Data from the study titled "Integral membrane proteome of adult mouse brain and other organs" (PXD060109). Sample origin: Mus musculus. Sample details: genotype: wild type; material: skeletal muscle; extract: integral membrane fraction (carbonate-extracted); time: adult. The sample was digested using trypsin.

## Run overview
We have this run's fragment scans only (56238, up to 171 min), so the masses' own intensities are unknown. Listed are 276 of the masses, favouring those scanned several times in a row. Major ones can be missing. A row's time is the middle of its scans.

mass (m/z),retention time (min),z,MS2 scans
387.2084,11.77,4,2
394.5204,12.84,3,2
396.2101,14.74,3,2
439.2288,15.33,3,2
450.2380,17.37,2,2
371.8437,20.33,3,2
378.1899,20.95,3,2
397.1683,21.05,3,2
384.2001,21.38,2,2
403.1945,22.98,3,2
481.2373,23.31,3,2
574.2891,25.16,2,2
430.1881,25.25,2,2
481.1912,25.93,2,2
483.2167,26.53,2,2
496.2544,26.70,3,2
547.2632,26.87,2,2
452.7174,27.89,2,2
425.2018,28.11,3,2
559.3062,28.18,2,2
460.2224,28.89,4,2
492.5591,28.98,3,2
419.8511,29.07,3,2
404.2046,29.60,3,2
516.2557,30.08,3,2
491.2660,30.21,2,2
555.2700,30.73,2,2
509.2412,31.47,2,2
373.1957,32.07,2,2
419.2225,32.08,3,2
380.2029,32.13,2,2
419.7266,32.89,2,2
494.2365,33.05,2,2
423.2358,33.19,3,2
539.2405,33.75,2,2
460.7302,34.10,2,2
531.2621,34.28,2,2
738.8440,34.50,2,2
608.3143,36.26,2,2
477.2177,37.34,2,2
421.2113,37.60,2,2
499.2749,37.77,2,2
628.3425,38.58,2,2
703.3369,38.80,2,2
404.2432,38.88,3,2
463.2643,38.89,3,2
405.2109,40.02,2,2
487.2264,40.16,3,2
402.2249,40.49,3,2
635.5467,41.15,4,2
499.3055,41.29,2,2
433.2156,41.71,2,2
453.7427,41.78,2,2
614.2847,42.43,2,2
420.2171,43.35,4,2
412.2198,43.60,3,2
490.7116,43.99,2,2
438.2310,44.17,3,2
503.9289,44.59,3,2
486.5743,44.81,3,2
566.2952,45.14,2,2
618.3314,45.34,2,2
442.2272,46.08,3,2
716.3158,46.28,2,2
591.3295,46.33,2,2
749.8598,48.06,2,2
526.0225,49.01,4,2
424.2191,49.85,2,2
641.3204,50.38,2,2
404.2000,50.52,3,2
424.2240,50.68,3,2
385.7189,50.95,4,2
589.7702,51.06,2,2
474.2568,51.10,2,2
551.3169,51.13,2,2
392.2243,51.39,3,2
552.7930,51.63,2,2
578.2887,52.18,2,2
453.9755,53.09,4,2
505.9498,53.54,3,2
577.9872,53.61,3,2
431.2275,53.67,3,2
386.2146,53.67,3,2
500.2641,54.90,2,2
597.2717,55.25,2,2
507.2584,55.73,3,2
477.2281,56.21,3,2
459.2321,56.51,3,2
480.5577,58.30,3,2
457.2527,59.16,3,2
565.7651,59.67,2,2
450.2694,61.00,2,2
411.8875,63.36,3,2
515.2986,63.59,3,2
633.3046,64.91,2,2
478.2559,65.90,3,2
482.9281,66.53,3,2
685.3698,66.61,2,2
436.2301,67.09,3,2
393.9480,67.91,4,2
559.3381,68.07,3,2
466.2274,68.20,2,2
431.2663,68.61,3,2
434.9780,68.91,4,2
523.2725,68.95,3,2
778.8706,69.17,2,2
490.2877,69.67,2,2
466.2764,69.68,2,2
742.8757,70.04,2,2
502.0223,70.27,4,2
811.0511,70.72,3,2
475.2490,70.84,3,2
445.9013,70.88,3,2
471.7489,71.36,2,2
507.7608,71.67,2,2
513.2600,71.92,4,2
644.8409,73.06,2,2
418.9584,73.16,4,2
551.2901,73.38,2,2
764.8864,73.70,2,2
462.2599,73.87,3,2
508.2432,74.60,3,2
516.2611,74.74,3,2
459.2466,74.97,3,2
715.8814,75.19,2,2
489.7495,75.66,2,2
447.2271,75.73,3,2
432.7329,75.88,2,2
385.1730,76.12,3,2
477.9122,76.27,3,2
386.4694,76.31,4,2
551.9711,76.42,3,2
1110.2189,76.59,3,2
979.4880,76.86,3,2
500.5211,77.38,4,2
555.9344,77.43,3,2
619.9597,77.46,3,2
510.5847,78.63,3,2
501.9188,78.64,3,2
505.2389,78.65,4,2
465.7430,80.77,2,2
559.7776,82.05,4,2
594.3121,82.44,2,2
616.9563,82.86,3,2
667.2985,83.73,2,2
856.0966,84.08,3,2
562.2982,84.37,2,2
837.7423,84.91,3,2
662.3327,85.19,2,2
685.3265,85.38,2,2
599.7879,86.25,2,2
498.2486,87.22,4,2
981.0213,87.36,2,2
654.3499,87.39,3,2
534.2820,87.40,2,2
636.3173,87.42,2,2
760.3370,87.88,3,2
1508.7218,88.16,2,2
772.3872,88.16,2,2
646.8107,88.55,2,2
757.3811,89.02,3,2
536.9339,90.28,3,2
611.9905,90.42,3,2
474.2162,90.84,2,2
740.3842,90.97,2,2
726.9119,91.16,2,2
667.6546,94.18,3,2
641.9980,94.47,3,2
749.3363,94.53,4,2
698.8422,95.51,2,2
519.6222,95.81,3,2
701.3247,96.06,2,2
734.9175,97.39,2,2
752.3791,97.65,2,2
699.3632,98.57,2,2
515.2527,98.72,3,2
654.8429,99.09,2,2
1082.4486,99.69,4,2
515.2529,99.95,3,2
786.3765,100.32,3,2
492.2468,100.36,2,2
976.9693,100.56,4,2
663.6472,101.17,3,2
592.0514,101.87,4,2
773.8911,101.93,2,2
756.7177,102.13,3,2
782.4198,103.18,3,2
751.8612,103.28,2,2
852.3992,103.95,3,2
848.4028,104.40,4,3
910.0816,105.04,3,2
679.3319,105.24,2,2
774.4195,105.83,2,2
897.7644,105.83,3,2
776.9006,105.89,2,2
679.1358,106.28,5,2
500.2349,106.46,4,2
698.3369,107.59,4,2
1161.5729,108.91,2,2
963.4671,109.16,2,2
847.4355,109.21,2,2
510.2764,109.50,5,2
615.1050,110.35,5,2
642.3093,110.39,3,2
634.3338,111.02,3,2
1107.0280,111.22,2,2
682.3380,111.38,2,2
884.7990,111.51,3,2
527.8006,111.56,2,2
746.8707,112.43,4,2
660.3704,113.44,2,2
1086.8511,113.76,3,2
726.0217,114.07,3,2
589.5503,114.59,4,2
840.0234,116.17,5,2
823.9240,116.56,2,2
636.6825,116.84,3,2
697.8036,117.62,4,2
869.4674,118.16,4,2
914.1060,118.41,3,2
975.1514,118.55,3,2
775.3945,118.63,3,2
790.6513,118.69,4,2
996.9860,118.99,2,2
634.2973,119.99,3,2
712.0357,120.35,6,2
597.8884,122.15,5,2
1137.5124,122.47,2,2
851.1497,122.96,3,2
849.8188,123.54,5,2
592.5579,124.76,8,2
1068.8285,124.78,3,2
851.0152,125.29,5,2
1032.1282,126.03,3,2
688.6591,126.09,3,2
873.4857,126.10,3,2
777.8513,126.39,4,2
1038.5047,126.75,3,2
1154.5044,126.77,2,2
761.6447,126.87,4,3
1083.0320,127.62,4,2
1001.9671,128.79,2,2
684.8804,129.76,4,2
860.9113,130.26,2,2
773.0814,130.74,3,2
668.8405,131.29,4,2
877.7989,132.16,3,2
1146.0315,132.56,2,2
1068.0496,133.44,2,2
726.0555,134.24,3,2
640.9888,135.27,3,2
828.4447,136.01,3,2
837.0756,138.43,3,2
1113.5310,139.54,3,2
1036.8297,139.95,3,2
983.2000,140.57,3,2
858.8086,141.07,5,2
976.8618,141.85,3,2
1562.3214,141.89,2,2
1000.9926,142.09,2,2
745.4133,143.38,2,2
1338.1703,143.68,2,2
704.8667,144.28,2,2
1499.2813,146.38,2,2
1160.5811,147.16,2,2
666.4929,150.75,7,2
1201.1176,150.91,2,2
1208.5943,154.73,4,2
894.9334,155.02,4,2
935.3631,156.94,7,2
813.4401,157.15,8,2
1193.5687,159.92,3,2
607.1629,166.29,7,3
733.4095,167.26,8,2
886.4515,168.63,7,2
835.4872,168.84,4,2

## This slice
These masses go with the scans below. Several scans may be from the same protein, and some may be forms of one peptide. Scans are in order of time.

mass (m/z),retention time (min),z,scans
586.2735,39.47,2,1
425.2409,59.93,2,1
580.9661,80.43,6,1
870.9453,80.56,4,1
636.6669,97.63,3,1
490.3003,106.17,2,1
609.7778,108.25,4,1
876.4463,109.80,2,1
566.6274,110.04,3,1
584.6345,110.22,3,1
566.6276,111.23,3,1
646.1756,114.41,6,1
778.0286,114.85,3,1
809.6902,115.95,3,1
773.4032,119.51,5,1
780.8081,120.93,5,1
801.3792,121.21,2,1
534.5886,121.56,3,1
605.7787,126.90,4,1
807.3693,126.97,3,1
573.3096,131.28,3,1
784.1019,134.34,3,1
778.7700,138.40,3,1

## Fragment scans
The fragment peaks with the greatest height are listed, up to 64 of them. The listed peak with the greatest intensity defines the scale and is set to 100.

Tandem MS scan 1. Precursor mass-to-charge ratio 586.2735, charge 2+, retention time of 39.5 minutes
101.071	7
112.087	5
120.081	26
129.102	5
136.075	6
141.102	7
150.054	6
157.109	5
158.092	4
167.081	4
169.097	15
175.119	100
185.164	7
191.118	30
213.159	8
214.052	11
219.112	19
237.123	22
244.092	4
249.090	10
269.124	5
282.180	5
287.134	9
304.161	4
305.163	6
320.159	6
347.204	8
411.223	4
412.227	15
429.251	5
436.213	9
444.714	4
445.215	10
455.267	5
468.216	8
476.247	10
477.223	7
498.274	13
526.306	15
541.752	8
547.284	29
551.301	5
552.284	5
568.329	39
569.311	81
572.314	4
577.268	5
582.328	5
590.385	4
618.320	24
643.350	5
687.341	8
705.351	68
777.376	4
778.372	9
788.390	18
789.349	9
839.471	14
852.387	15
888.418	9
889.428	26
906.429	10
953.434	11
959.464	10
Peak labels:
- 112.09: immonium R-NH3
- 120.08: immonium F
- 157.11: y1-H2O
- 158.09: y1-NH3
- 175.12: y1
- 191.12: a2
- 219.11: b2
- 249.09: internal-TM(ox)
- 320.16: b3
- 347.20: y3
- 468.22: y9-H2O++
- 476.25: y4
- 477.22: y9++
- 541.75: y10-H2O++
- 547.28: y5
- 577.27: parent-H2O++
- 618.32: y6
- 687.34: y7-H2O
- 705.35: y7
- 788.39: y8-CH4SO
- 852.39: y8
- 953.43: y9
ID: AFTM(ox)SAAETAR
P(correct): 99%
Protein: Ryanodine receptor 1 (Ryr1, E9PZQ0)

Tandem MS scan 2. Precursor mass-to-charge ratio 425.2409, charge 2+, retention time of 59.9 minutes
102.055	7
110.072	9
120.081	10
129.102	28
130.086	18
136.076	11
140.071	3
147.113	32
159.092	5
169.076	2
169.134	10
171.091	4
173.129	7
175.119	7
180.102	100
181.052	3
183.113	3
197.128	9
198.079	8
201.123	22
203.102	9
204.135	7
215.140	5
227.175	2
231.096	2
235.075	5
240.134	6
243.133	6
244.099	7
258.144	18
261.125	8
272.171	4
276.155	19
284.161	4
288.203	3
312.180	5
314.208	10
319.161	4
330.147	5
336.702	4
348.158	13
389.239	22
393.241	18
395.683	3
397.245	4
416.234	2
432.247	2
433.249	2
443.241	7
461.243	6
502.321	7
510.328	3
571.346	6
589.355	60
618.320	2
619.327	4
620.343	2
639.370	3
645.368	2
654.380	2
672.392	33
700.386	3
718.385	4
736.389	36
Peak labels:
- 102.06: immonium E
- 129.10: y1-H2O
- 130.09: y1-NH3
- 147.11: y1
- 197.13: b2-CH4SO
- 258.14: y2-H2O
- 261.13: b2
- 276.16: y2
- 284.16: b3-CH4SO
- 314.21: internal-SLL
- 330.15: b3-H2O
- 348.16: b3
- 389.24: y3
- 393.24: parent-CH4SO++
- 397.25: b4-CH4SO
- 416.23: parent-H2O++
- 433.25: a4
- 461.24: b4
- 502.32: y4
- 510.33: b5-CH4SO
- 571.35: y5-H2O
- 589.36: y5
- 639.37: b6-CH4SO
- 672.39: y6-CH4SO
- 718.39: y6-H2O
- 736.39: y6
ID: LM(ox)SLLEK
P(correct): 99%
Protein: Ryanodine receptor 1 (Ryr1, E9PZQ0)

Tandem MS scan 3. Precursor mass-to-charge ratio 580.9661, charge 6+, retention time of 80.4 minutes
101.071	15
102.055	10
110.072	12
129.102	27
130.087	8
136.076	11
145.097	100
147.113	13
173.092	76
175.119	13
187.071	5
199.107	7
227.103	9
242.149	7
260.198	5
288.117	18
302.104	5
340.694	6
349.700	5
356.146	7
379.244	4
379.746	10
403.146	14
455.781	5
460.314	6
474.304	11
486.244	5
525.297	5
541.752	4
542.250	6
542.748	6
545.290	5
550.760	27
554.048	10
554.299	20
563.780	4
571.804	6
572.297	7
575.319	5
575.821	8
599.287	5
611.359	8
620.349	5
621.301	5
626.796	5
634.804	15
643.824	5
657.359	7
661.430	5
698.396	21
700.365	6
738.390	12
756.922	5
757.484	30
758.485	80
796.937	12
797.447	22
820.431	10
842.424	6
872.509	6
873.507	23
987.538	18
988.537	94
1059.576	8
Peak labels:
- 101.07: immonium Q
- 102.06: immonium E
- 110.07: immonium H
- 175.12: y1
- 340.69: y6-H2O++
- 349.70: y6++
- 356.15: internal-PEE
- 455.78: y8++
- 474.30: y4
- 486.24: b8++
- 541.75: b9-H2O++
- 542.25: b9-NH3++
- 542.75: b9-NH3++ M+1
- 550.76: b9++
- 575.32: y10-H2O++
- 575.82: y10-NH3++
- 599.29: b10++
- 611.36: y5
- 621.30: internal-PEEHK
- 634.80: b11++
- 698.40: y6
- 738.39: y19+++
- 796.94: y14++
- 842.42: b7
ID: KTEEKPEEEPAPEEHKPQSLQELVSHTVVR
P(correct): 90%
Protein: Ryanodine receptor 1 (Ryr1, E9PZQ0)

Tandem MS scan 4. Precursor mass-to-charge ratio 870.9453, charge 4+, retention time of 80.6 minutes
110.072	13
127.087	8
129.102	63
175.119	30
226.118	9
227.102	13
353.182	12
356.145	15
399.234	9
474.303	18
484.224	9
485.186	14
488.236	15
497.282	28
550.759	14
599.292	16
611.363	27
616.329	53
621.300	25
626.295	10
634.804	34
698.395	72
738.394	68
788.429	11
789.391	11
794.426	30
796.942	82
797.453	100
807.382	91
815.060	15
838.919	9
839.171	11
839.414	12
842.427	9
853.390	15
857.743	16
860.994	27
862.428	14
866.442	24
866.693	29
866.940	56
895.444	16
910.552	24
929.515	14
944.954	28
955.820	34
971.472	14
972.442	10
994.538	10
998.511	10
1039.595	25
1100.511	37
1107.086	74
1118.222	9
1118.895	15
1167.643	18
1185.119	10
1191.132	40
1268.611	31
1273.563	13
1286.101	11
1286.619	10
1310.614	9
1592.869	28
The same neutral mass as scan 3, in a different charge state and at about the same time. The peaks in common include scan 3's b10++, b11++, y1, y4, y5, y6, y14++ and y19+++.
Peak labels:
- 110.07: immonium H
- 175.12: y1
- 226.12: internal-PQ
- 227.10: internal-PE
- 356.15: internal-PEE
- 399.23: y7++
- 474.30: y4
- 485.19: internal-PEEE
- 488.24: b4
- 550.76: b9++
- 599.29: b10++
- 611.36: y5
- 616.33: b5
- 621.30: internal-PEEHK
- 626.30: b11-NH3++
- 634.80: b11++
- 698.40: y6
- 738.39: y19+++
- 788.43: y14-NH3++
- 794.43: y21+++
- 796.94: y14++
- 797.45: y7
- 838.92: y29++++
- 839.17: y29++++ M+1
- 839.41: y29++++ M+2
- 842.43: b7
- 857.74: b22+++
- 860.99: y15++
- 866.44: parent-H2O++++
- 866.69: parent-NH3++++
- 866.94: parent-NH3++++ M+1
- 895.44: b23+++
- 910.55: y8
- 929.52: y16++
- 944.95: b16++
- 955.82: y25+++
- 971.47: b8
- 998.51: y26+++
- 1039.60: y9
- 1100.51: b9
- 1107.09: y19++
- 1118.22: y29+++
- 1167.64: y10
- 1191.13: y21++
- 1268.61: b11
- 1286.10: b22++
- 1592.87: y14
ID: KTEEKPEEEPAPEEHKPQSLQELVSHTVVR
P(correct): 99%
Protein: Ryanodine receptor 1 (Ryr1, E9PZQ0)

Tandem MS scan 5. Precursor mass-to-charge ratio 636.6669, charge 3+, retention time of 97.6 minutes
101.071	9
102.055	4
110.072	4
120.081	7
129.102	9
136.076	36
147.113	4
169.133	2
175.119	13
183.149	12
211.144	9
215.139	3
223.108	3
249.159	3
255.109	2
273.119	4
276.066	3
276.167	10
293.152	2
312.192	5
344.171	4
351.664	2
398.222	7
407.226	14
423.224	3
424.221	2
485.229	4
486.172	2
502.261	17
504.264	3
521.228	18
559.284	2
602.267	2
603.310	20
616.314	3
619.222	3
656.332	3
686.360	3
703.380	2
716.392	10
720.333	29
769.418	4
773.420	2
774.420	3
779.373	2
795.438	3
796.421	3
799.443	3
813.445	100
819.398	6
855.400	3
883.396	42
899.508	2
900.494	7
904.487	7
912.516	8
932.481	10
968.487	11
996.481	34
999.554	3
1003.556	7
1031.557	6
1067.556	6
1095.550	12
Peak labels:
- 102.06: immonium E
- 136.08: immonium Y
- 175.12: y1
- 183.15: internal-PL-CO
- 211.14: internal-PL
- 215.14: internal-LT
- 276.17: y2
- 293.15: y5-H2O++
- 312.19: internal-PLT
- 351.66: b6-H2O++
- 398.22: y7-H2O++
- 407.23: y7++
- 502.26: y4
- 504.26: b4
- 603.31: y5
- 656.33: b6-CH4SO
- 716.39: y6
- 720.33: b6
- 795.44: y7-H2O
- 796.42: y7-NH3
- 813.45: y7
- 819.40: b7-CH4SO
- 855.40: a7
- 883.40: b7
- 912.52: y8
- 932.48: b8-CH4SO
- 968.49: a8
- 996.48: b8
- 1031.56: b9-CH4SO
- 1067.56: a9
- 1095.55: b9
ID: RSM(ox)LSEYIVPLTPETR
P(correct): 99%
Protein: Ryanodine receptor 1 (Ryr1, E9PZQ0)

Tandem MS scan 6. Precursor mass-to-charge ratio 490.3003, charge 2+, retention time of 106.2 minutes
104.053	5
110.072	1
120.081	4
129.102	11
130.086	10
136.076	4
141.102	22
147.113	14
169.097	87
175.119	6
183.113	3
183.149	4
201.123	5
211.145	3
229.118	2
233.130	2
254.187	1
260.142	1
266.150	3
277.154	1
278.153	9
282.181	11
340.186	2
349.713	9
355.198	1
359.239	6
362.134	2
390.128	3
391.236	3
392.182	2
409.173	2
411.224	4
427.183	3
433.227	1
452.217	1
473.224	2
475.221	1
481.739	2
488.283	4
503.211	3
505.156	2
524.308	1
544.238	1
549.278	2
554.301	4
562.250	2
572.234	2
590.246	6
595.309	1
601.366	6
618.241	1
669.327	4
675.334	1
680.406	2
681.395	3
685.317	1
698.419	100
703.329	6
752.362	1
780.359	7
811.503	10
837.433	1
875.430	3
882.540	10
Peak labels:
- 141.10: a2
- 169.10: b2
- 175.12: y1
- 183.15: internal-IP-CO
- 211.15: internal-IP
- 254.19: a3
- 282.18: b3
- 340.19: internal-PLE
- 349.71: y6++
- 359.24: y3
- 411.22: internal-PLEA
- 488.28: y4
- 524.31: internal-PLEAL
- 601.37: y5
- 680.41: y6-H2O
- 681.40: y6-NH3
- 698.42: y6
- 811.50: y7
- 882.54: y8
ID: PAIPLEALR
P(correct): 99%
Protein: Ryanodine receptor 1 (Ryr1, E9PZQ0)

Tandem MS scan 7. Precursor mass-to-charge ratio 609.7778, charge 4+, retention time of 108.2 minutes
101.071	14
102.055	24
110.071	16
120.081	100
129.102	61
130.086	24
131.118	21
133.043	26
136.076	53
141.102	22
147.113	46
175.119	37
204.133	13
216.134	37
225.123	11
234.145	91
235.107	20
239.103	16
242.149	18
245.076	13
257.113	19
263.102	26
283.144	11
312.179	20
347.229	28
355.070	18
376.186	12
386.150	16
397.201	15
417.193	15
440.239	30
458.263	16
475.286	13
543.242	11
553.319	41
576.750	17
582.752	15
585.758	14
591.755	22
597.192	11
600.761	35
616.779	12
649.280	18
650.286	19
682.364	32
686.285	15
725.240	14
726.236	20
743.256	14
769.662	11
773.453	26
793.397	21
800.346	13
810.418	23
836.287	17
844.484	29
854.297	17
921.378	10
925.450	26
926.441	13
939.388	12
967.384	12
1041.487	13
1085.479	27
Peak labels:
- 101.07: immonium Q
- 102.06: immonium E
- 110.07: immonium H
- 120.08: immonium F
- 133.04: immonium C(cam)
- 136.08: immonium Y
- 175.12: y1
- 225.12: b2-NH3
- 242.15: b2
- 312.18: y2
- 397.20: y6-NH3++
- 440.24: y3
- 543.24: y8++
- 553.32: y4
- 616.78: y9++
- 682.36: y5
- 686.29: b5
- 793.40: y6-NH3
- 810.42: y6
- 925.45: y7
- 1041.49: b8
- 1085.48: y8
ID: LQM(ox)C(cam)HLLEYFC(cam)DQELQHR
P(correct): 99%
Protein: Ryanodine receptor 1 (Ryr1, E9PZQ0)

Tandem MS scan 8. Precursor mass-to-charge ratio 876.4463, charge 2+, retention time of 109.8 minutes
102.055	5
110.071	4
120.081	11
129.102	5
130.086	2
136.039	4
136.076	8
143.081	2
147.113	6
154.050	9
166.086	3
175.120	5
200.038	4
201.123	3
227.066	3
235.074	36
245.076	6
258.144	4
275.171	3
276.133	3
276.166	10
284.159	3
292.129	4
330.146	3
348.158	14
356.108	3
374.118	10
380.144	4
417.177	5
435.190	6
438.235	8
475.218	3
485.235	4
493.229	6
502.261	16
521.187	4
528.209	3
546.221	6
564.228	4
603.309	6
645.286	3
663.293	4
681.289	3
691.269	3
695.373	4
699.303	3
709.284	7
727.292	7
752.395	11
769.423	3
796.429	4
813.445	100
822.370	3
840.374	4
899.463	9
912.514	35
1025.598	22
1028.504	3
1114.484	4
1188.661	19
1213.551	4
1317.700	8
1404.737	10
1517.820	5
Against scan 5, the neutral mass is about 156.10 Da lighter. Recurring here: that scan's y1, y2, y4, y5, y7 and y8. Shifted by that mass: scan 5's b4 to 348.16 (b3 here), b6 to 564.23 (b5 here), b7 to 727.29 (b6 here), b8 to 840.37 (b7 here).
Peak labels:
- 102.06: immonium E
- 136.08: immonium Y
- 175.12: y1
- 201.12: internal-LS
- 235.07: b2
- 276.17: y2
- 284.16: b3-CH4SO
- 330.15: b3-H2O
- 348.16: b3
- 380.14: internal-SEY
- 417.18: b4-H2O
- 435.19: b4
- 485.24: y4-NH3
- 493.23: internal-LSEY
- 502.26: y4
- 546.22: b5-H2O
- 564.23: b5
- 603.31: y5
- 663.29: b6-CH4SO
- 699.30: a6
- 709.28: b6-H2O
- 727.29: b6
- 813.45: y7
- 822.37: b7-H2O
- 840.37: b7
- 912.51: y8
- 1025.60: y9
- 1188.66: y10
- 1317.70: y11
- 1404.74: y12
- 1517.82: y13
ID: SM(ox)LSEYIVPLTPETR
P(correct): 99%
Protein: Ryanodine receptor 1 (Ryr1, E9PZQ0)

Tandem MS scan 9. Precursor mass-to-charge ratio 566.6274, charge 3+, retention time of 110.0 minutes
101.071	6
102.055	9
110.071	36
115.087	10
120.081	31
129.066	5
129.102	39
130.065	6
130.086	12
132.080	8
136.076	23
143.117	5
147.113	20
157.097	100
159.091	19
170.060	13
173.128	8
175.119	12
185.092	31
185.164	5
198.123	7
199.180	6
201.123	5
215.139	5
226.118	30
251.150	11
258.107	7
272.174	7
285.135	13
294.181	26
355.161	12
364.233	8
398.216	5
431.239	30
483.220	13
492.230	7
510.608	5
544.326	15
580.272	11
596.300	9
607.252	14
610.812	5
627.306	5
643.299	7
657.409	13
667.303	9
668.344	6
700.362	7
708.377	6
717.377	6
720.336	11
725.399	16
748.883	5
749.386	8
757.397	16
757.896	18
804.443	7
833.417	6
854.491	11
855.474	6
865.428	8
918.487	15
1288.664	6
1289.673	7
Peak labels:
- 101.07: immonium Q
- 102.06: immonium E
- 110.07: immonium H
- 120.08: immonium F
- 129.10: y1-H2O
- 130.09: y1-NH3
- 147.11: y1
- 157.10: a2
- 185.09: b2
- 198.12: internal-PQ-CO
- 226.12: internal-PQ
- 251.15: internal-LH
- 258.11: internal-QE
- 285.14: internal-HF
- 294.18: y2
- 355.16: internal-PQE
- 364.23: internal-LLH
- 398.22: internal-LHF
- 431.24: y3
- 483.22: internal-PQEQ
- 544.33: y4
- 580.27: internal-PPQEQ
- 596.30: internal-PQEQI
- 657.41: y5
- 667.30: b6
- 700.36: y11-NH3++
- 725.40: y12-CH4SO++
- 748.88: y12-NH3++
- 749.39: y12-NH3++ M+1
- 757.40: y12++
- 757.90: y12++ M+1
- 804.44: y6
- 854.49: y7-CH4SO
- 918.49: y7
- 1288.66: y10
- 1289.67: y10 M+1
ID: SPPQEQINM(ox)LLHFK
P(correct): 99%
Protein: Ryanodine receptor 1 (Ryr1, E9PZQ0)

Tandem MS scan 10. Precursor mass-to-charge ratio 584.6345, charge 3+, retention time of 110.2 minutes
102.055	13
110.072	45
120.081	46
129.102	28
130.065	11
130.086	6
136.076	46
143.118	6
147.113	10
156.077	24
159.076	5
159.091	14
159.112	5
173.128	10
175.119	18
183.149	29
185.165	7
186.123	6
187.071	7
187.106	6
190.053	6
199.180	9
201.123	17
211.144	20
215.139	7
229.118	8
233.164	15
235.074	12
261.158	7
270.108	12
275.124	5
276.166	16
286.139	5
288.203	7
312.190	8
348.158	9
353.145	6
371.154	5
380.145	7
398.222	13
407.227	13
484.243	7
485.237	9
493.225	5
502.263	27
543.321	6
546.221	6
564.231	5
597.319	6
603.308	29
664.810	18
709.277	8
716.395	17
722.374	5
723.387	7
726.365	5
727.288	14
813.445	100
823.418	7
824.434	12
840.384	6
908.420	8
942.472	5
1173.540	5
Same neutral mass as scan 8, at another charge and at about the same time. The peaks in common include scan 8's b5, b6, b7, y1, y2, y4, y5 and y7.
Peak labels:
- 102.06: immonium E
- 136.08: immonium Y
- 173.13: internal-LS-CO
- 175.12: y1
- 183.15: internal-PL-CO
- 201.12: internal-LS
- 211.14: internal-PL
- 215.14: internal-LT
- 235.07: b2
- 276.17: y2
- 312.19: internal-PLT
- 348.16: b3
- 380.15: internal-SEY
- 398.22: y7-H2O++
- 407.23: y7++
- 485.24: y4-NH3
- 493.23: internal-LSEY
- 502.26: y4
- 546.22: b5-H2O
- 564.23: b5
- 603.31: y5
- 709.28: b6-H2O
- 716.40: y6
- 727.29: b6
- 813.45: y7
- 840.38: b7
ID: SM(ox)LSEYIVPLTPETR
P(correct): 99%
Protein: Ryanodine receptor 1 (Ryr1, E9PZQ0)

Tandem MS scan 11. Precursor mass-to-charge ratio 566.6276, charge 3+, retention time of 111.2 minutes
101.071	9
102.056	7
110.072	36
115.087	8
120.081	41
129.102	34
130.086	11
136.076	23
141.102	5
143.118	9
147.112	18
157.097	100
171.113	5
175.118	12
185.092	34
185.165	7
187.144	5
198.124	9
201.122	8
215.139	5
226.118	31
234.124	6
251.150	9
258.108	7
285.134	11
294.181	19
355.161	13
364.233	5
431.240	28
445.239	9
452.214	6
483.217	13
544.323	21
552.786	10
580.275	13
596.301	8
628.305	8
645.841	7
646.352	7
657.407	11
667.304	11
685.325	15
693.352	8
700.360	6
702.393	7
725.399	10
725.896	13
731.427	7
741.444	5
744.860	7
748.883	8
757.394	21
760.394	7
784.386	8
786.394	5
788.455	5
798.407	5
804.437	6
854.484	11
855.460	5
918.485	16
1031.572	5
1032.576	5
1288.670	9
Same precursor as scan 9. Shared peaks include scan 9's y2, y3, y4, y5, y6, y7, y10 and y12++.
Peak labels:
- 101.07: immonium Q
- 102.06: immonium E
- 110.07: immonium H
- 120.08: immonium F
- 129.10: y1-H2O
- 130.09: y1-NH3
- 147.11: y1
- 157.10: a2
- 185.09: b2
- 198.12: internal-PQ-CO
- 226.12: internal-PQ
- 251.15: internal-LH
- 258.11: internal-QE
- 285.13: internal-HF
- 294.18: y2
- 355.16: internal-PQE
- 364.23: internal-LLH
- 431.24: y3
- 452.21: internal-PPQE
- 483.22: internal-PQEQ
- 544.32: y4
- 580.28: internal-PPQEQ
- 596.30: internal-PQEQI
- 657.41: y5
- 667.30: b6
- 693.35: internal-PPQEQI
- 700.36: y11-NH3++
- 725.40: y12-CH4SO++
- 725.90: y12-CH4SO++ M+1
- 748.88: y12-NH3++
- 757.39: y12++
- 804.44: y6
- 854.48: y7-CH4SO
- 918.49: y7
- 1031.57: y8
- 1032.58: y8 M+1
- 1288.67: y10
ID: SPPQEQINM(ox)LLHFK
P(correct): 99%
Protein: Ryanodine receptor 1 (Ryr1, E9PZQ0)

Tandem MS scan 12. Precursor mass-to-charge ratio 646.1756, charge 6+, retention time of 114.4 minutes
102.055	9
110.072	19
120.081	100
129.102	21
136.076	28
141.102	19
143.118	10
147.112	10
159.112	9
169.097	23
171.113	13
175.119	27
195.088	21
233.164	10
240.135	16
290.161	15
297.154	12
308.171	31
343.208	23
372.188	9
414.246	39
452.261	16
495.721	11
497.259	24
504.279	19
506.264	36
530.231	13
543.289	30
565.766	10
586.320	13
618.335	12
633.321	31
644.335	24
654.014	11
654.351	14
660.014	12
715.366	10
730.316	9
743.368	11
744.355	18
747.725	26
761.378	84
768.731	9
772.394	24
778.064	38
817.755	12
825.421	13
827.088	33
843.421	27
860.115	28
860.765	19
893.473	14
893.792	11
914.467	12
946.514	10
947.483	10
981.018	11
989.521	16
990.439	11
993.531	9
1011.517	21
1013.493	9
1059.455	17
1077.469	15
Peak labels:
- 102.06: immonium E
- 110.07: immonium H
- 120.08: immonium F
- 141.10: internal-PA-CO
- 143.12: internal-GL-CO
- 169.10: internal-PA
- 171.11: internal-GL
- 175.12: y1
- 195.09: b2
- 240.14: internal-PAA
- 290.16: b3-H2O
- 297.15: internal-PAAG
- 308.17: b3
- 343.21: y3
- 414.25: y4
- 497.26: y11-H2O++
- 506.26: y11++
- 543.29: y5
- 618.34: b7
- 644.34: y6
- 660.01: b19+++
- 715.37: y7
- 772.39: y8
- 778.06: b22+++
- 825.42: y9-H2O
- 827.09: b23+++
- 843.42: y9
- 860.12: b24+++
- 914.47: y10
- 981.02: b19-NH3++
- 989.52: b19++
- 1011.52: y11
ID: HGLPGVGVTTSLRPPHHFSPPC(cam)FVVALPAAGATEAPAR
P(correct): 90%
Protein: Ryanodine receptor 1 (Ryr1, E9PZQ0)

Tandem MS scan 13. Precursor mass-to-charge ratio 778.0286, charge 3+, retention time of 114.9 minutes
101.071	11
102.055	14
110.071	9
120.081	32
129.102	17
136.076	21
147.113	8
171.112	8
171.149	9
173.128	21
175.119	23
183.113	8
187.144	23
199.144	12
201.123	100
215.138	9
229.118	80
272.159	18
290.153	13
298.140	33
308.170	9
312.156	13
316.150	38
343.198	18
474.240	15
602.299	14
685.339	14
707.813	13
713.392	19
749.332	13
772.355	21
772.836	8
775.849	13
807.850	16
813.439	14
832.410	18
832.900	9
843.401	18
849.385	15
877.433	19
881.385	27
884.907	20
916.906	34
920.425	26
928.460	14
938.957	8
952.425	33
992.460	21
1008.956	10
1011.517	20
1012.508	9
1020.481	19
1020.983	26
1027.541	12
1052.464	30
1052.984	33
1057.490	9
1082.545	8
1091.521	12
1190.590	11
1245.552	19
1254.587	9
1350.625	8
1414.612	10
Peak labels:
- 101.07: immonium Q
- 102.06: immonium E
- 120.08: immonium F
- 136.08: immonium Y
- 175.12: y1
- 201.12: a2
- 229.12: b2
- 272.16: internal-SLA
- 298.14: b3-H2O
- 316.15: b3
- 343.20: internal-VDK
- 474.24: y4
- 602.30: y5
- 685.34: y6-CH4SO
- 707.81: y11++
- 749.33: y6
- 772.36: parent-NH3+++
- 775.85: y13-CH4SO++
- 807.85: y13++
- 849.39: y14-CH4SO++
- 877.43: y7
- 881.39: y14++
- 884.91: y15-CH4SO++
- 916.91: y15++
- 920.43: y16-CH4SO++
- 928.46: y8-CH4SO
- 952.43: y16++
- 992.46: y8
- 1008.96: y17++
- 1091.52: y9
- 1190.59: y10-CH4SO
- 1254.59: y10
- 1350.63: y11-CH4SO
- 1414.61: y11
ID: VESLAAFAEC(cam)YVDKM(ox)QGNQR
P(correct): 99%
Protein: Ryanodine receptor 1 (Ryr1, E9PZQ0)

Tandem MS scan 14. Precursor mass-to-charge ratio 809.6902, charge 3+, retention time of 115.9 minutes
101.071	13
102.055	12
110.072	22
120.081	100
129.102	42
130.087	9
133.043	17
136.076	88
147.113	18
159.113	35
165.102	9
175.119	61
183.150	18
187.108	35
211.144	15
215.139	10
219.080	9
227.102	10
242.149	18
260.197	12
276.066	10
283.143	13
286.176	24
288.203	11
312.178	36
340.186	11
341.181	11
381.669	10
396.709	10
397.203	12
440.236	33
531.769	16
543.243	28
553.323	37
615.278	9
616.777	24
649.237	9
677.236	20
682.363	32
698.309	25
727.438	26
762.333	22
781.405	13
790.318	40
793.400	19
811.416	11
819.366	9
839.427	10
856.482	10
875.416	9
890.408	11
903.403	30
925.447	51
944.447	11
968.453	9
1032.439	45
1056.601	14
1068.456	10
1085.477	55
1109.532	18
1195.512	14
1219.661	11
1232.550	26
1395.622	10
Against scan 7, this peptide measures about 9.03 Da lighter. The peaks in common include scan 7's y2, y3, y4, y5, y7, y8, y8++ and y9++. Moved by the same mass: that scan's b5 to 677.24, b8 to 1032.44.
Peak labels:
- 101.07: immonium Q
- 102.06: immonium E
- 110.07: immonium H
- 120.08: immonium F
- 133.04: immonium C(cam)
- 136.08: immonium Y
- 175.12: y1
- 242.15: b2
- 276.07: internal-C(cam)D
- 312.18: y2
- 396.71: y6-H2O++
- 397.20: y6-NH3++
- 440.24: y3
- 543.24: y8++
- 553.32: y4
- 616.78: y9++
- 677.24: b5
- 682.36: y5
- 698.31: y10++
- 790.32: b6
- 793.40: y6-NH3
- 819.37: y12++
- 875.42: a7
- 903.40: b7
- 925.45: y7
- 944.45: y14++
- 968.45: b8-CH4SO
- 1032.44: b8
- 1068.46: y8-NH3
- 1085.48: y8
- 1195.51: b9
- 1232.55: y9
- 1395.62: y10
ID: LQM(ox)C(triox)HLLEYFC(cam)DQELQHR
P(correct): 90%
Protein: Ryanodine receptor 1 (Ryr1, E9PZQ0)

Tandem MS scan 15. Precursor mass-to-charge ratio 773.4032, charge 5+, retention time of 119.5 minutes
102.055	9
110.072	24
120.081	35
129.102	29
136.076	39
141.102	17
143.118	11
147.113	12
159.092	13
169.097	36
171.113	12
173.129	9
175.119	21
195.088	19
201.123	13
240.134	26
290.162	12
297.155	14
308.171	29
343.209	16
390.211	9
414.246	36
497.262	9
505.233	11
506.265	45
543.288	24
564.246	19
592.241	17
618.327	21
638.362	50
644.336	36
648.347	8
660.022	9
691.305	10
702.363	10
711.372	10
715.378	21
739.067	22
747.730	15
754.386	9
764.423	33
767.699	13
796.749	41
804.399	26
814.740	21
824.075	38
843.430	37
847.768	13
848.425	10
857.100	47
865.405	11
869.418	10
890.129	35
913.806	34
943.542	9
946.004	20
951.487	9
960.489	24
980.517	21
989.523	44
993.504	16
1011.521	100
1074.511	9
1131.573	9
Peak labels:
- 102.06: immonium E
- 110.07: immonium H
- 120.08: immonium F
- 141.10: internal-PA-CO
- 143.12: internal-GL-CO
- 169.10: internal-PA
- 171.11: internal-GL
- 173.13: internal-VT-CO
- 175.12: y1
- 195.09: b2
- 201.12: internal-VT
- 240.13: internal-PAA
- 290.16: b3-H2O
- 297.16: internal-PAAG
- 308.17: b3
- 343.21: y3
- 414.25: y4
- 497.26: y11-H2O++
- 506.27: y11++
- 543.29: y5
- 592.24: internal-PPC(triox)FV
- 618.33: b7
- 638.36: b13++
- 644.34: y6
- 660.02: b19+++
- 715.38: y7
- 754.39: y8-H2O
- 824.08: b23+++
- 843.43: y9
- 857.10: b24+++
- 890.13: b25+++
- 913.81: b26+++
- 946.00: b18++
- 951.49: b27+++
- 980.52: b19-H2O++
- 989.52: b19++
- 993.50: y11-H2O
- 1011.52: y11
ID: HGLPGVGVTTSLRPPHHFSPPC(triox)FVVALPAAGATEAPAR
P(correct): 35%
Protein: Ryanodine receptor 1 (Ryr1, E9PZQ0), if the peptide is right

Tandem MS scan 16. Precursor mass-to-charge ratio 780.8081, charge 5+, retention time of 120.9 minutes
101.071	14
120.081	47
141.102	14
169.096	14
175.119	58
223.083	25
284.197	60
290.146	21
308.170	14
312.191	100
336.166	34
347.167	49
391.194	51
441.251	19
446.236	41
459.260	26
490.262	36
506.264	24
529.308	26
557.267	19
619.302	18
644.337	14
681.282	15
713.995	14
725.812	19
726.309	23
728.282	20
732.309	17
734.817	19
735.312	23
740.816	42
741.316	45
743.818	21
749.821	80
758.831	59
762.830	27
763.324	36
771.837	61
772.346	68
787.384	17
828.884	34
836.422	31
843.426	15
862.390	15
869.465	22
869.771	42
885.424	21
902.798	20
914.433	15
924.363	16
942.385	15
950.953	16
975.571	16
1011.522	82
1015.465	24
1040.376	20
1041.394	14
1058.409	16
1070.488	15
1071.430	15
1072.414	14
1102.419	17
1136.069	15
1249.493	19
Peak labels:
- 120.08: immonium F
- 175.12: y1
- 223.08: b2
- 308.17: a3
- 336.17: b3
- 506.26: y11++
- 644.34: y6
- 836.42: b23+++
- 843.43: y9
- 1011.52: y11
ID: (fo)-HGLPGVGVTTSLRPPHHFSPPC(cam)FVVALPAAGATEAPAR
P(correct): 35%
Protein: Ryanodine receptor 1 (Ryr1, E9PZQ0), if the peptide is right

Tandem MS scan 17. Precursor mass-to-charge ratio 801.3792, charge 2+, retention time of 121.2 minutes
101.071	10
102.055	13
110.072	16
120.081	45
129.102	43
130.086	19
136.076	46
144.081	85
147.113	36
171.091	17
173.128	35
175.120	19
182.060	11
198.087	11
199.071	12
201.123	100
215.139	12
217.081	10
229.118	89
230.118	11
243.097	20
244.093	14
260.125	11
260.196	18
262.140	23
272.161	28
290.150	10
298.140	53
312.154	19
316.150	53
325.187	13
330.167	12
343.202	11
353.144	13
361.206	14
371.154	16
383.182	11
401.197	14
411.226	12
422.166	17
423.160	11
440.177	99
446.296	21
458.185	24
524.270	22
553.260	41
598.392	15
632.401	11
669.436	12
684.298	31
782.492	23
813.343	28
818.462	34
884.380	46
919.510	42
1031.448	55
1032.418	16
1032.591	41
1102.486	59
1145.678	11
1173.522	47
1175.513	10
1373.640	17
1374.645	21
Against scan 13, this peptide measures about 730.32 Da lighter. Recurring here: scan 13's b2 and b3. Shifted by that mass: scan 13's y7 to 147.11 (y1 here), y8 to 262.14 (y2 here), y9 to 361.21 (y3 here), y10 to 524.27 (y4 here), y11 to 684.30 (y5 here).
Peak labels:
- 102.06: immonium E
- 120.08: immonium F
- 129.10: y1-H2O
- 130.09: y1-NH3
- 136.08: immonium Y
- 147.11: y1
- 199.07: internal-ES-H2O
- 201.12: a2
- 217.08: internal-ES
- 229.12: b2
- 262.14: y2
- 272.16: internal-SLA
- 290.15: internal-AAF
- 298.14: b3-H2O
- 312.15: internal-ESL-H2O
- 316.15: b3
- 330.17: internal-ESL
- 361.21: y3
- 411.23: b4-H2O
- 524.27: y4
- 684.30: y5
- 813.34: y6
- 884.38: y7
- 1031.45: y8
- 1102.49: y9
- 1173.52: y10
- 1373.64: y12
- 1374.65: y12 M+1
ID: VESLAAFAEC(cam)YVDK
P(correct): 99%
Protein: Ryanodine receptor 1 (Ryr1, E9PZQ0)

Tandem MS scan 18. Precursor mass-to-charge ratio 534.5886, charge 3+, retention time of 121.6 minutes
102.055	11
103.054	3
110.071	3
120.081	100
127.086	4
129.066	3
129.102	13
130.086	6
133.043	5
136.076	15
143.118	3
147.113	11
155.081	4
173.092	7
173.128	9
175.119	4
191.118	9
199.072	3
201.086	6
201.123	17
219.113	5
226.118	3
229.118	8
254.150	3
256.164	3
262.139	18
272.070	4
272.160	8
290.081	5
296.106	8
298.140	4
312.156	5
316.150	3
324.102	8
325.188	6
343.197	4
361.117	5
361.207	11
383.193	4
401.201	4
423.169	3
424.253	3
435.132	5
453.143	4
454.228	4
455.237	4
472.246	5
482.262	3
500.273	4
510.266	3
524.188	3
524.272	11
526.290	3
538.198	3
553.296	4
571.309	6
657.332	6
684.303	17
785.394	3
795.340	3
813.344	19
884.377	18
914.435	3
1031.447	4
The same neutral mass as scan 17, at another charge and at about the same time. Recurring here: scan 17's y1, y2, y3, y4, y5, y6, y7 and y8.
Peak labels:
- 102.06: immonium E
- 120.08: immonium F
- 129.10: y1-H2O
- 130.09: y1-NH3
- 133.04: immonium C(cam)
- 136.08: immonium Y
- 147.11: y1
- 173.09: internal-AE-CO
- 191.12: internal-AF-CO
- 201.09: internal-AE
- 201.12: a2
- 219.11: internal-AF
- 229.12: b2
- 254.15: internal-SLA-H2O
- 256.16: internal-LAA
- 262.14: y2
- 272.07: internal-EC(cam)-H2O
- 272.16: internal-SLA
- 290.08: internal-EC(cam)
- 296.11: internal-C(cam)Y-CO
- 298.14: b3-H2O
- 316.15: b3
- 324.10: internal-C(cam)Y
- 343.20: y3-H2O
- 361.12: internal-AEC(cam)
- 361.21: y3
- 401.20: internal-ESLA
- 423.17: internal-C(cam)YV
- 435.13: internal-EC(cam)Y-H2O
- 453.14: internal-EC(cam)Y
- 482.26: b5-H2O
- 500.27: b5
- 524.27: y4
- 538.20: internal-C(cam)YVD
- 553.30: b6-H2O
- 571.31: b6
- 684.30: y5
- 795.34: y6-H2O
- 813.34: y6
- 884.38: y7
- 1031.45: y8
ID: VESLAAFAEC(cam)YVDK
P(correct): 99%
Protein: Ryanodine receptor 1 (Ryr1, E9PZQ0)

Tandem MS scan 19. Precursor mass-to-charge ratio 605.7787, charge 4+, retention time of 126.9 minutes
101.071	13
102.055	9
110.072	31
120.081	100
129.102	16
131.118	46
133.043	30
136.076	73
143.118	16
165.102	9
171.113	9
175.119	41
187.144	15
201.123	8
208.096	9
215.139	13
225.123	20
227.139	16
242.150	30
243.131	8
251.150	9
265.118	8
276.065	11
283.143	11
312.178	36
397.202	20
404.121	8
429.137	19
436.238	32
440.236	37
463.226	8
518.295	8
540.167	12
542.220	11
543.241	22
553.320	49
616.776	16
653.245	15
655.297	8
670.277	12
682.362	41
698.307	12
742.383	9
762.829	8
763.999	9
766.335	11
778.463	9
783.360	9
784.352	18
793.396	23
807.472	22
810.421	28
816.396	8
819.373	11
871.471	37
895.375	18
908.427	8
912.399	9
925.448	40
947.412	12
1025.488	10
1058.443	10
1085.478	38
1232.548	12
Compared with scan 7, the neutral mass is about 16.00 Da lighter. Recurring here: that scan's y3, y4, y5, y6, y7, y8, y8++ and y9++. Shifted by that mass: scan 7's b5 to 670.28, b8 to 1025.49.
Peak labels:
- 101.07: immonium Q
- 102.06: immonium E
- 110.07: immonium H
- 120.08: immonium F
- 133.04: immonium C(cam)
- 136.08: immonium Y
- 175.12: y1
- 225.12: b2-NH3
- 242.15: b2
- 251.15: internal-HL
- 276.07: internal-C(cam)D
- 312.18: y2
- 397.20: y6-NH3++
- 404.12: internal-C(cam)DQ
- 429.14: internal-MC(cam)H
- 440.24: y3
- 463.23: y7++
- 542.22: internal-MC(cam)HL
- 543.24: y8++
- 553.32: y4
- 616.78: y9++
- 670.28: b5
- 682.36: y5
- 698.31: y10++
- 762.83: y11++
- 766.34: b6-NH3
- 783.36: b6
- 793.40: y6-NH3
- 810.42: y6
- 819.37: y12++
- 908.43: y7-NH3
- 925.45: y7
- 1025.49: b8
- 1085.48: y8
- 1232.55: y9
ID: LQMC(cam)HLLEYFC(cam)DQELQHR
P(correct): 99%
Protein: Ryanodine receptor 1 (Ryr1, E9PZQ0)

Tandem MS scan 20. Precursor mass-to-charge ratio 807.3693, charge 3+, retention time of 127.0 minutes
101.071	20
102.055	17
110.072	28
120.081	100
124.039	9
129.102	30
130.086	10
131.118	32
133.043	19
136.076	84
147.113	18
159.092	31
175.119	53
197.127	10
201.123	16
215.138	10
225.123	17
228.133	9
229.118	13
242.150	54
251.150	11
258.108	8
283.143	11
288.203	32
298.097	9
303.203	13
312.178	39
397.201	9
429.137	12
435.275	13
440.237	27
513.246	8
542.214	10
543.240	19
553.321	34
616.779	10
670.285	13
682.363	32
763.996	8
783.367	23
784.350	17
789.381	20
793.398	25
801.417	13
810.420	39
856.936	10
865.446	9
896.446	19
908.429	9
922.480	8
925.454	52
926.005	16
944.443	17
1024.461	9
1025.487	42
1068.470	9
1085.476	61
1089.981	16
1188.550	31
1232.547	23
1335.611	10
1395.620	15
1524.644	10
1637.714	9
Same neutral mass as scan 19, in a different charge state and at about the same time. Recurring here: that scan's y4, y5, y6, y7, y8, y8++, y9 and y9++.
Peak labels:
- 101.07: immonium Q
- 102.06: immonium E
- 110.07: immonium H
- 120.08: immonium F
- 133.04: immonium C(cam)
- 136.08: immonium Y
- 175.12: y1
- 225.12: b2-NH3
- 242.15: b2
- 251.15: internal-HL
- 258.11: internal-QE
- 298.10: internal-C(cam)H
- 312.18: y2
- 397.20: y6-NH3++
- 429.14: internal-MC(cam)H
- 440.24: y3
- 513.25: b8++
- 543.24: y8++
- 553.32: y4
- 616.78: y9++
- 670.29: b5
- 682.36: y5
- 783.37: b6
- 793.40: y6-NH3
- 810.42: y6
- 896.45: b7
- 908.43: y7-NH3
- 925.45: y7
- 944.44: y14++
- 1024.46: y15++
- 1025.49: b8
- 1068.47: y8-NH3
- 1085.48: y8
- 1089.98: y16++
- 1188.55: b9
- 1232.55: y9
- 1335.61: b10
- 1395.62: y10
- 1524.64: y11
- 1637.71: y12
ID: LQMC(cam)HLLEYFC(cam)DQELQHR
P(correct): 99%
Protein: Ryanodine receptor 1 (Ryr1, E9PZQ0)

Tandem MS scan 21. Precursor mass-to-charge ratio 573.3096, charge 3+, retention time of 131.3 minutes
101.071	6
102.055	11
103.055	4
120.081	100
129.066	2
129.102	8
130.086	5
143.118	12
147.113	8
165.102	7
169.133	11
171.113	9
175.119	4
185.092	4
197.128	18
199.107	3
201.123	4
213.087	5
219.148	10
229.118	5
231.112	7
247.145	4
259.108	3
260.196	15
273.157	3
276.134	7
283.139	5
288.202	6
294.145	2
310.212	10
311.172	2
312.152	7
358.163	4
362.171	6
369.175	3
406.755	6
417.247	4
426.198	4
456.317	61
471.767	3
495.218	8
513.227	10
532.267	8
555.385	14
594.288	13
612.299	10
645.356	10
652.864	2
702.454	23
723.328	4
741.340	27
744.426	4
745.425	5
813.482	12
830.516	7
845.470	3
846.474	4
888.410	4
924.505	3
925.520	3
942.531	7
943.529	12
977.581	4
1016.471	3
Peak labels:
- 101.07: immonium Q
- 102.06: immonium E
- 120.08: immonium F
- 129.10: y1-H2O
- 130.09: y1-NH3
- 147.11: y1
- 169.13: internal-PV-CO
- 185.09: a2
- 197.13: internal-PV
- 201.12: internal-VE-CO
- 213.09: b2
- 219.15: internal-FV-CO
- 229.12: internal-VE
- 247.15: internal-FV
- 260.20: y2
- 276.13: internal-FQ
- 294.15: b3-H2O
- 310.21: internal-PVL
- 311.17: internal-PVGG
- 312.15: b3
- 369.18: b4
- 426.20: b5
- 456.32: y4
- 495.22: b6-H2O
- 513.23: b6
- 555.39: y5
- 594.29: b7-H2O
- 612.30: b7
- 702.45: y6
- 723.33: b8-H2O
- 741.34: b8
- 813.48: y7-NH3
- 830.52: y7
- 888.41: b9
- 977.58: y8
- 1016.47: b10
ID: DPVGGSVEFQFVPVLK
P(correct): 99%
Protein: Ryanodine receptor 1 (Ryr1, E9PZQ0) (or a close relative)

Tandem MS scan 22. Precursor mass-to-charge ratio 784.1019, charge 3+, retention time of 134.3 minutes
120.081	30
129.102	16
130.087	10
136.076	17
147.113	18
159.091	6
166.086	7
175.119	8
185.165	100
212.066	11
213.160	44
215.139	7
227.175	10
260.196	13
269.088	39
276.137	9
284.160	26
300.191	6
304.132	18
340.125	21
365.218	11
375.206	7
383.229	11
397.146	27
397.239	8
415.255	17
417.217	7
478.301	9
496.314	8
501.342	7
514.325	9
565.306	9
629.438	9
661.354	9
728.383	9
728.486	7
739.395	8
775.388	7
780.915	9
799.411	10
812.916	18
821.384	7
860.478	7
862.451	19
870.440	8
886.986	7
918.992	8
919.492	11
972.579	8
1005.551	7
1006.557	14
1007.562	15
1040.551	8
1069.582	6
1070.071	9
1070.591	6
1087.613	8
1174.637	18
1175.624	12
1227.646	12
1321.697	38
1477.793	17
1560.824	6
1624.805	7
Peak labels:
- 120.08: immonium F
- 129.10: y1-H2O
- 130.09: y1-NH3
- 147.11: y1
- 185.17: a2
- 213.16: b2
- 215.14: internal-TL
- 227.18: internal-LL
- 260.20: y2
- 300.19: b3
- 304.13: internal-VM(ox)G
- 383.23: b4-H2O
- 415.26: internal-STLL
- 417.22: internal-LVM(ox)G
- 496.31: b5-H2O
- 501.34: y4
- 514.33: b5
- 629.44: y5
- 661.35: y11++
- 739.40: y13++
- 780.92: y14-CH4SO++
- 812.92: y14++
- 862.45: y15++
- 918.99: y16++
- 919.49: y16++ M+1
- 972.58: y8
- 1069.58: y19++
- 1087.61: y9
- 1174.64: y10
- 1321.70: y11
- 1477.79: y13
- 1560.82: y14-CH4SO
- 1624.81: y14
ID: LVSTLLVM(ox)GVFSDEDVKQILK
P(correct): 99%
Protein: Ryanodine receptor 1 (Ryr1, E9PZQ0)

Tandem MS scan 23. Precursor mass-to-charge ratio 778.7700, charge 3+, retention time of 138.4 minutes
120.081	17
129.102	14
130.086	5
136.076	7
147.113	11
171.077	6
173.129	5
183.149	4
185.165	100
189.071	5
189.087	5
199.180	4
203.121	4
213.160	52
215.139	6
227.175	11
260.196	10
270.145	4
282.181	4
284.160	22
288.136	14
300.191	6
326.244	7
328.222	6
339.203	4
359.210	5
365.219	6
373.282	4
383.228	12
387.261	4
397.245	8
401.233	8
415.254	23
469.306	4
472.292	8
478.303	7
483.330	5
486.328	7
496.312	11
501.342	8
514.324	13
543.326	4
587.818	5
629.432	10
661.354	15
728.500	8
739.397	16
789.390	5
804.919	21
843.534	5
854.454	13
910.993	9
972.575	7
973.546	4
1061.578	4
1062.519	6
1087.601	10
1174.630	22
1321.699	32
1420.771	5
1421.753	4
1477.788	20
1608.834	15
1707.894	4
Against scan 22, the neutral mass is about 16.00 Da lighter. The peaks in common include scan 22's y5, y8, y9, y10, y11, y11++, y13 and y13++. Shifted by that mass, divided by the ion's charge: scan 22's y14 to 1608.83, y14++ to 804.92, y15++ to 854.45, y16++ to 910.99, y19++ to 1061.58.
Peak labels:
- 120.08: immonium F
- 129.10: y1-H2O
- 130.09: y1-NH3
- 147.11: y1
- 171.08: internal-ST-H2O
- 185.17: a2
- 189.09: internal-ST
- 199.18: internal-LL-CO
- 213.16: b2
- 215.14: internal-TL
- 227.18: internal-LL
- 260.20: y2
- 282.18: b3-H2O
- 288.14: internal-VMG
- 300.19: b3
- 326.24: internal-LLV
- 328.22: internal-TLL
- 373.28: y3
- 383.23: b4-H2O
- 415.25: internal-STLL
- 483.33: y4-H2O
- 486.33: a5
- 496.31: b5-H2O
- 501.34: y4
- 514.32: b5
- 587.82: y10++
- 629.43: y5
- 661.35: y11++
- 728.50: y6
- 739.40: y13++
- 804.92: y14++
- 843.53: y7
- 854.45: y15++
- 910.99: y16++
- 972.58: y8
- 1061.58: y19++
- 1087.60: y9
- 1174.63: y10
- 1321.70: y11
- 1420.77: y12
- 1477.79: y13
- 1608.83: y14
- 1707.89: y15
ID: LVSTLLVMGVFSDEDVKQILK
P(correct): 99%
Protein: Ryanodine receptor 1 (Ryr1, E9PZQ0)

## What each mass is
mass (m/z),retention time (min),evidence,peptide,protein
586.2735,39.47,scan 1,AFTM(ox)SAAETAR,Ryr1
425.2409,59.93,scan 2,LM(ox)SLLEK,Ryr1
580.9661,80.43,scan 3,KTEEKPEEEPAPEEHKPQSLQELVSHTVVR,Ryr1
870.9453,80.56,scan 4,KTEEKPEEEPAPEEHKPQSLQELVSHTVVR,Ryr1
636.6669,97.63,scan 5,RSM(ox)LSEYIVPLTPETR,Ryr1
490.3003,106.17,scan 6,PAIPLEALR,Ryr1
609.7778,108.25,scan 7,LQM(ox)C(cam)HLLEYFC(cam)DQELQHR,Ryr1
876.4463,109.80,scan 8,SM(ox)LSEYIVPLTPETR,Ryr1
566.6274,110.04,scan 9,SPPQEQINM(ox)LLHFK,Ryr1
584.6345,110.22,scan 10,SM(ox)LSEYIVPLTPETR,Ryr1
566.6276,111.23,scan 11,SPPQEQINM(ox)LLHFK,Ryr1
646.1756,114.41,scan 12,HGLPGVGVTTSLRPPHHFSPPC(cam)FVVALPAAGATEAPAR,Ryr1
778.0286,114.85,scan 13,VESLAAFAEC(cam)YVDKM(ox)QGNQR,Ryr1
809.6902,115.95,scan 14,LQM(ox)C(triox)HLLEYFC(cam)DQELQHR,Ryr1
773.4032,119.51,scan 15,HGLPGVGVTTSLRPPHHFSPPC(triox)FVVALPAAGATEAPAR (only a guess),"Ryr1, if the peptide is right"
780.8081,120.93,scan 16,(fo)-HGLPGVGVTTSLRPPHHFSPPC(cam)FVVALPAAGATEAPAR (only a guess),"Ryr1, if the peptide is right"
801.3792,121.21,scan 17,VESLAAFAEC(cam)YVDK,Ryr1
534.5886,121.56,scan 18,VESLAAFAEC(cam)YVDK,Ryr1
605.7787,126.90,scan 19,LQMC(cam)HLLEYFC(cam)DQELQHR,Ryr1
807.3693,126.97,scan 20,LQMC(cam)HLLEYFC(cam)DQELQHR,Ryr1
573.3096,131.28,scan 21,DPVGGSVEFQFVPVLK,Ryr1 (or a close relative)
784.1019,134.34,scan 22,LVSTLLVM(ox)GVFSDEDVKQILK,Ryr1
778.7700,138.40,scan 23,LVSTLLVMGVFSDEDVKQILK,Ryr1

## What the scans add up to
- Scans 1, 2, 3, 4, 5, 6, 7, 8, 9, 10, 11, 12, 13, 14, 17, 18, 19, 20, 21, 22 and 23: 13 peptides of Ryanodine receptor 1 (Ryr1, E9PZQ0). These scans cover residues 1729-1744, 1762-1799, 1802-1810, 1830-1866, 1938-1975, 1984-1994, 2001-2014, 2064-2070 and 2076-2105 of its 5035 residues. 1 of the peptides could also come from a close relative. Scans 15 and 16 may belong here too.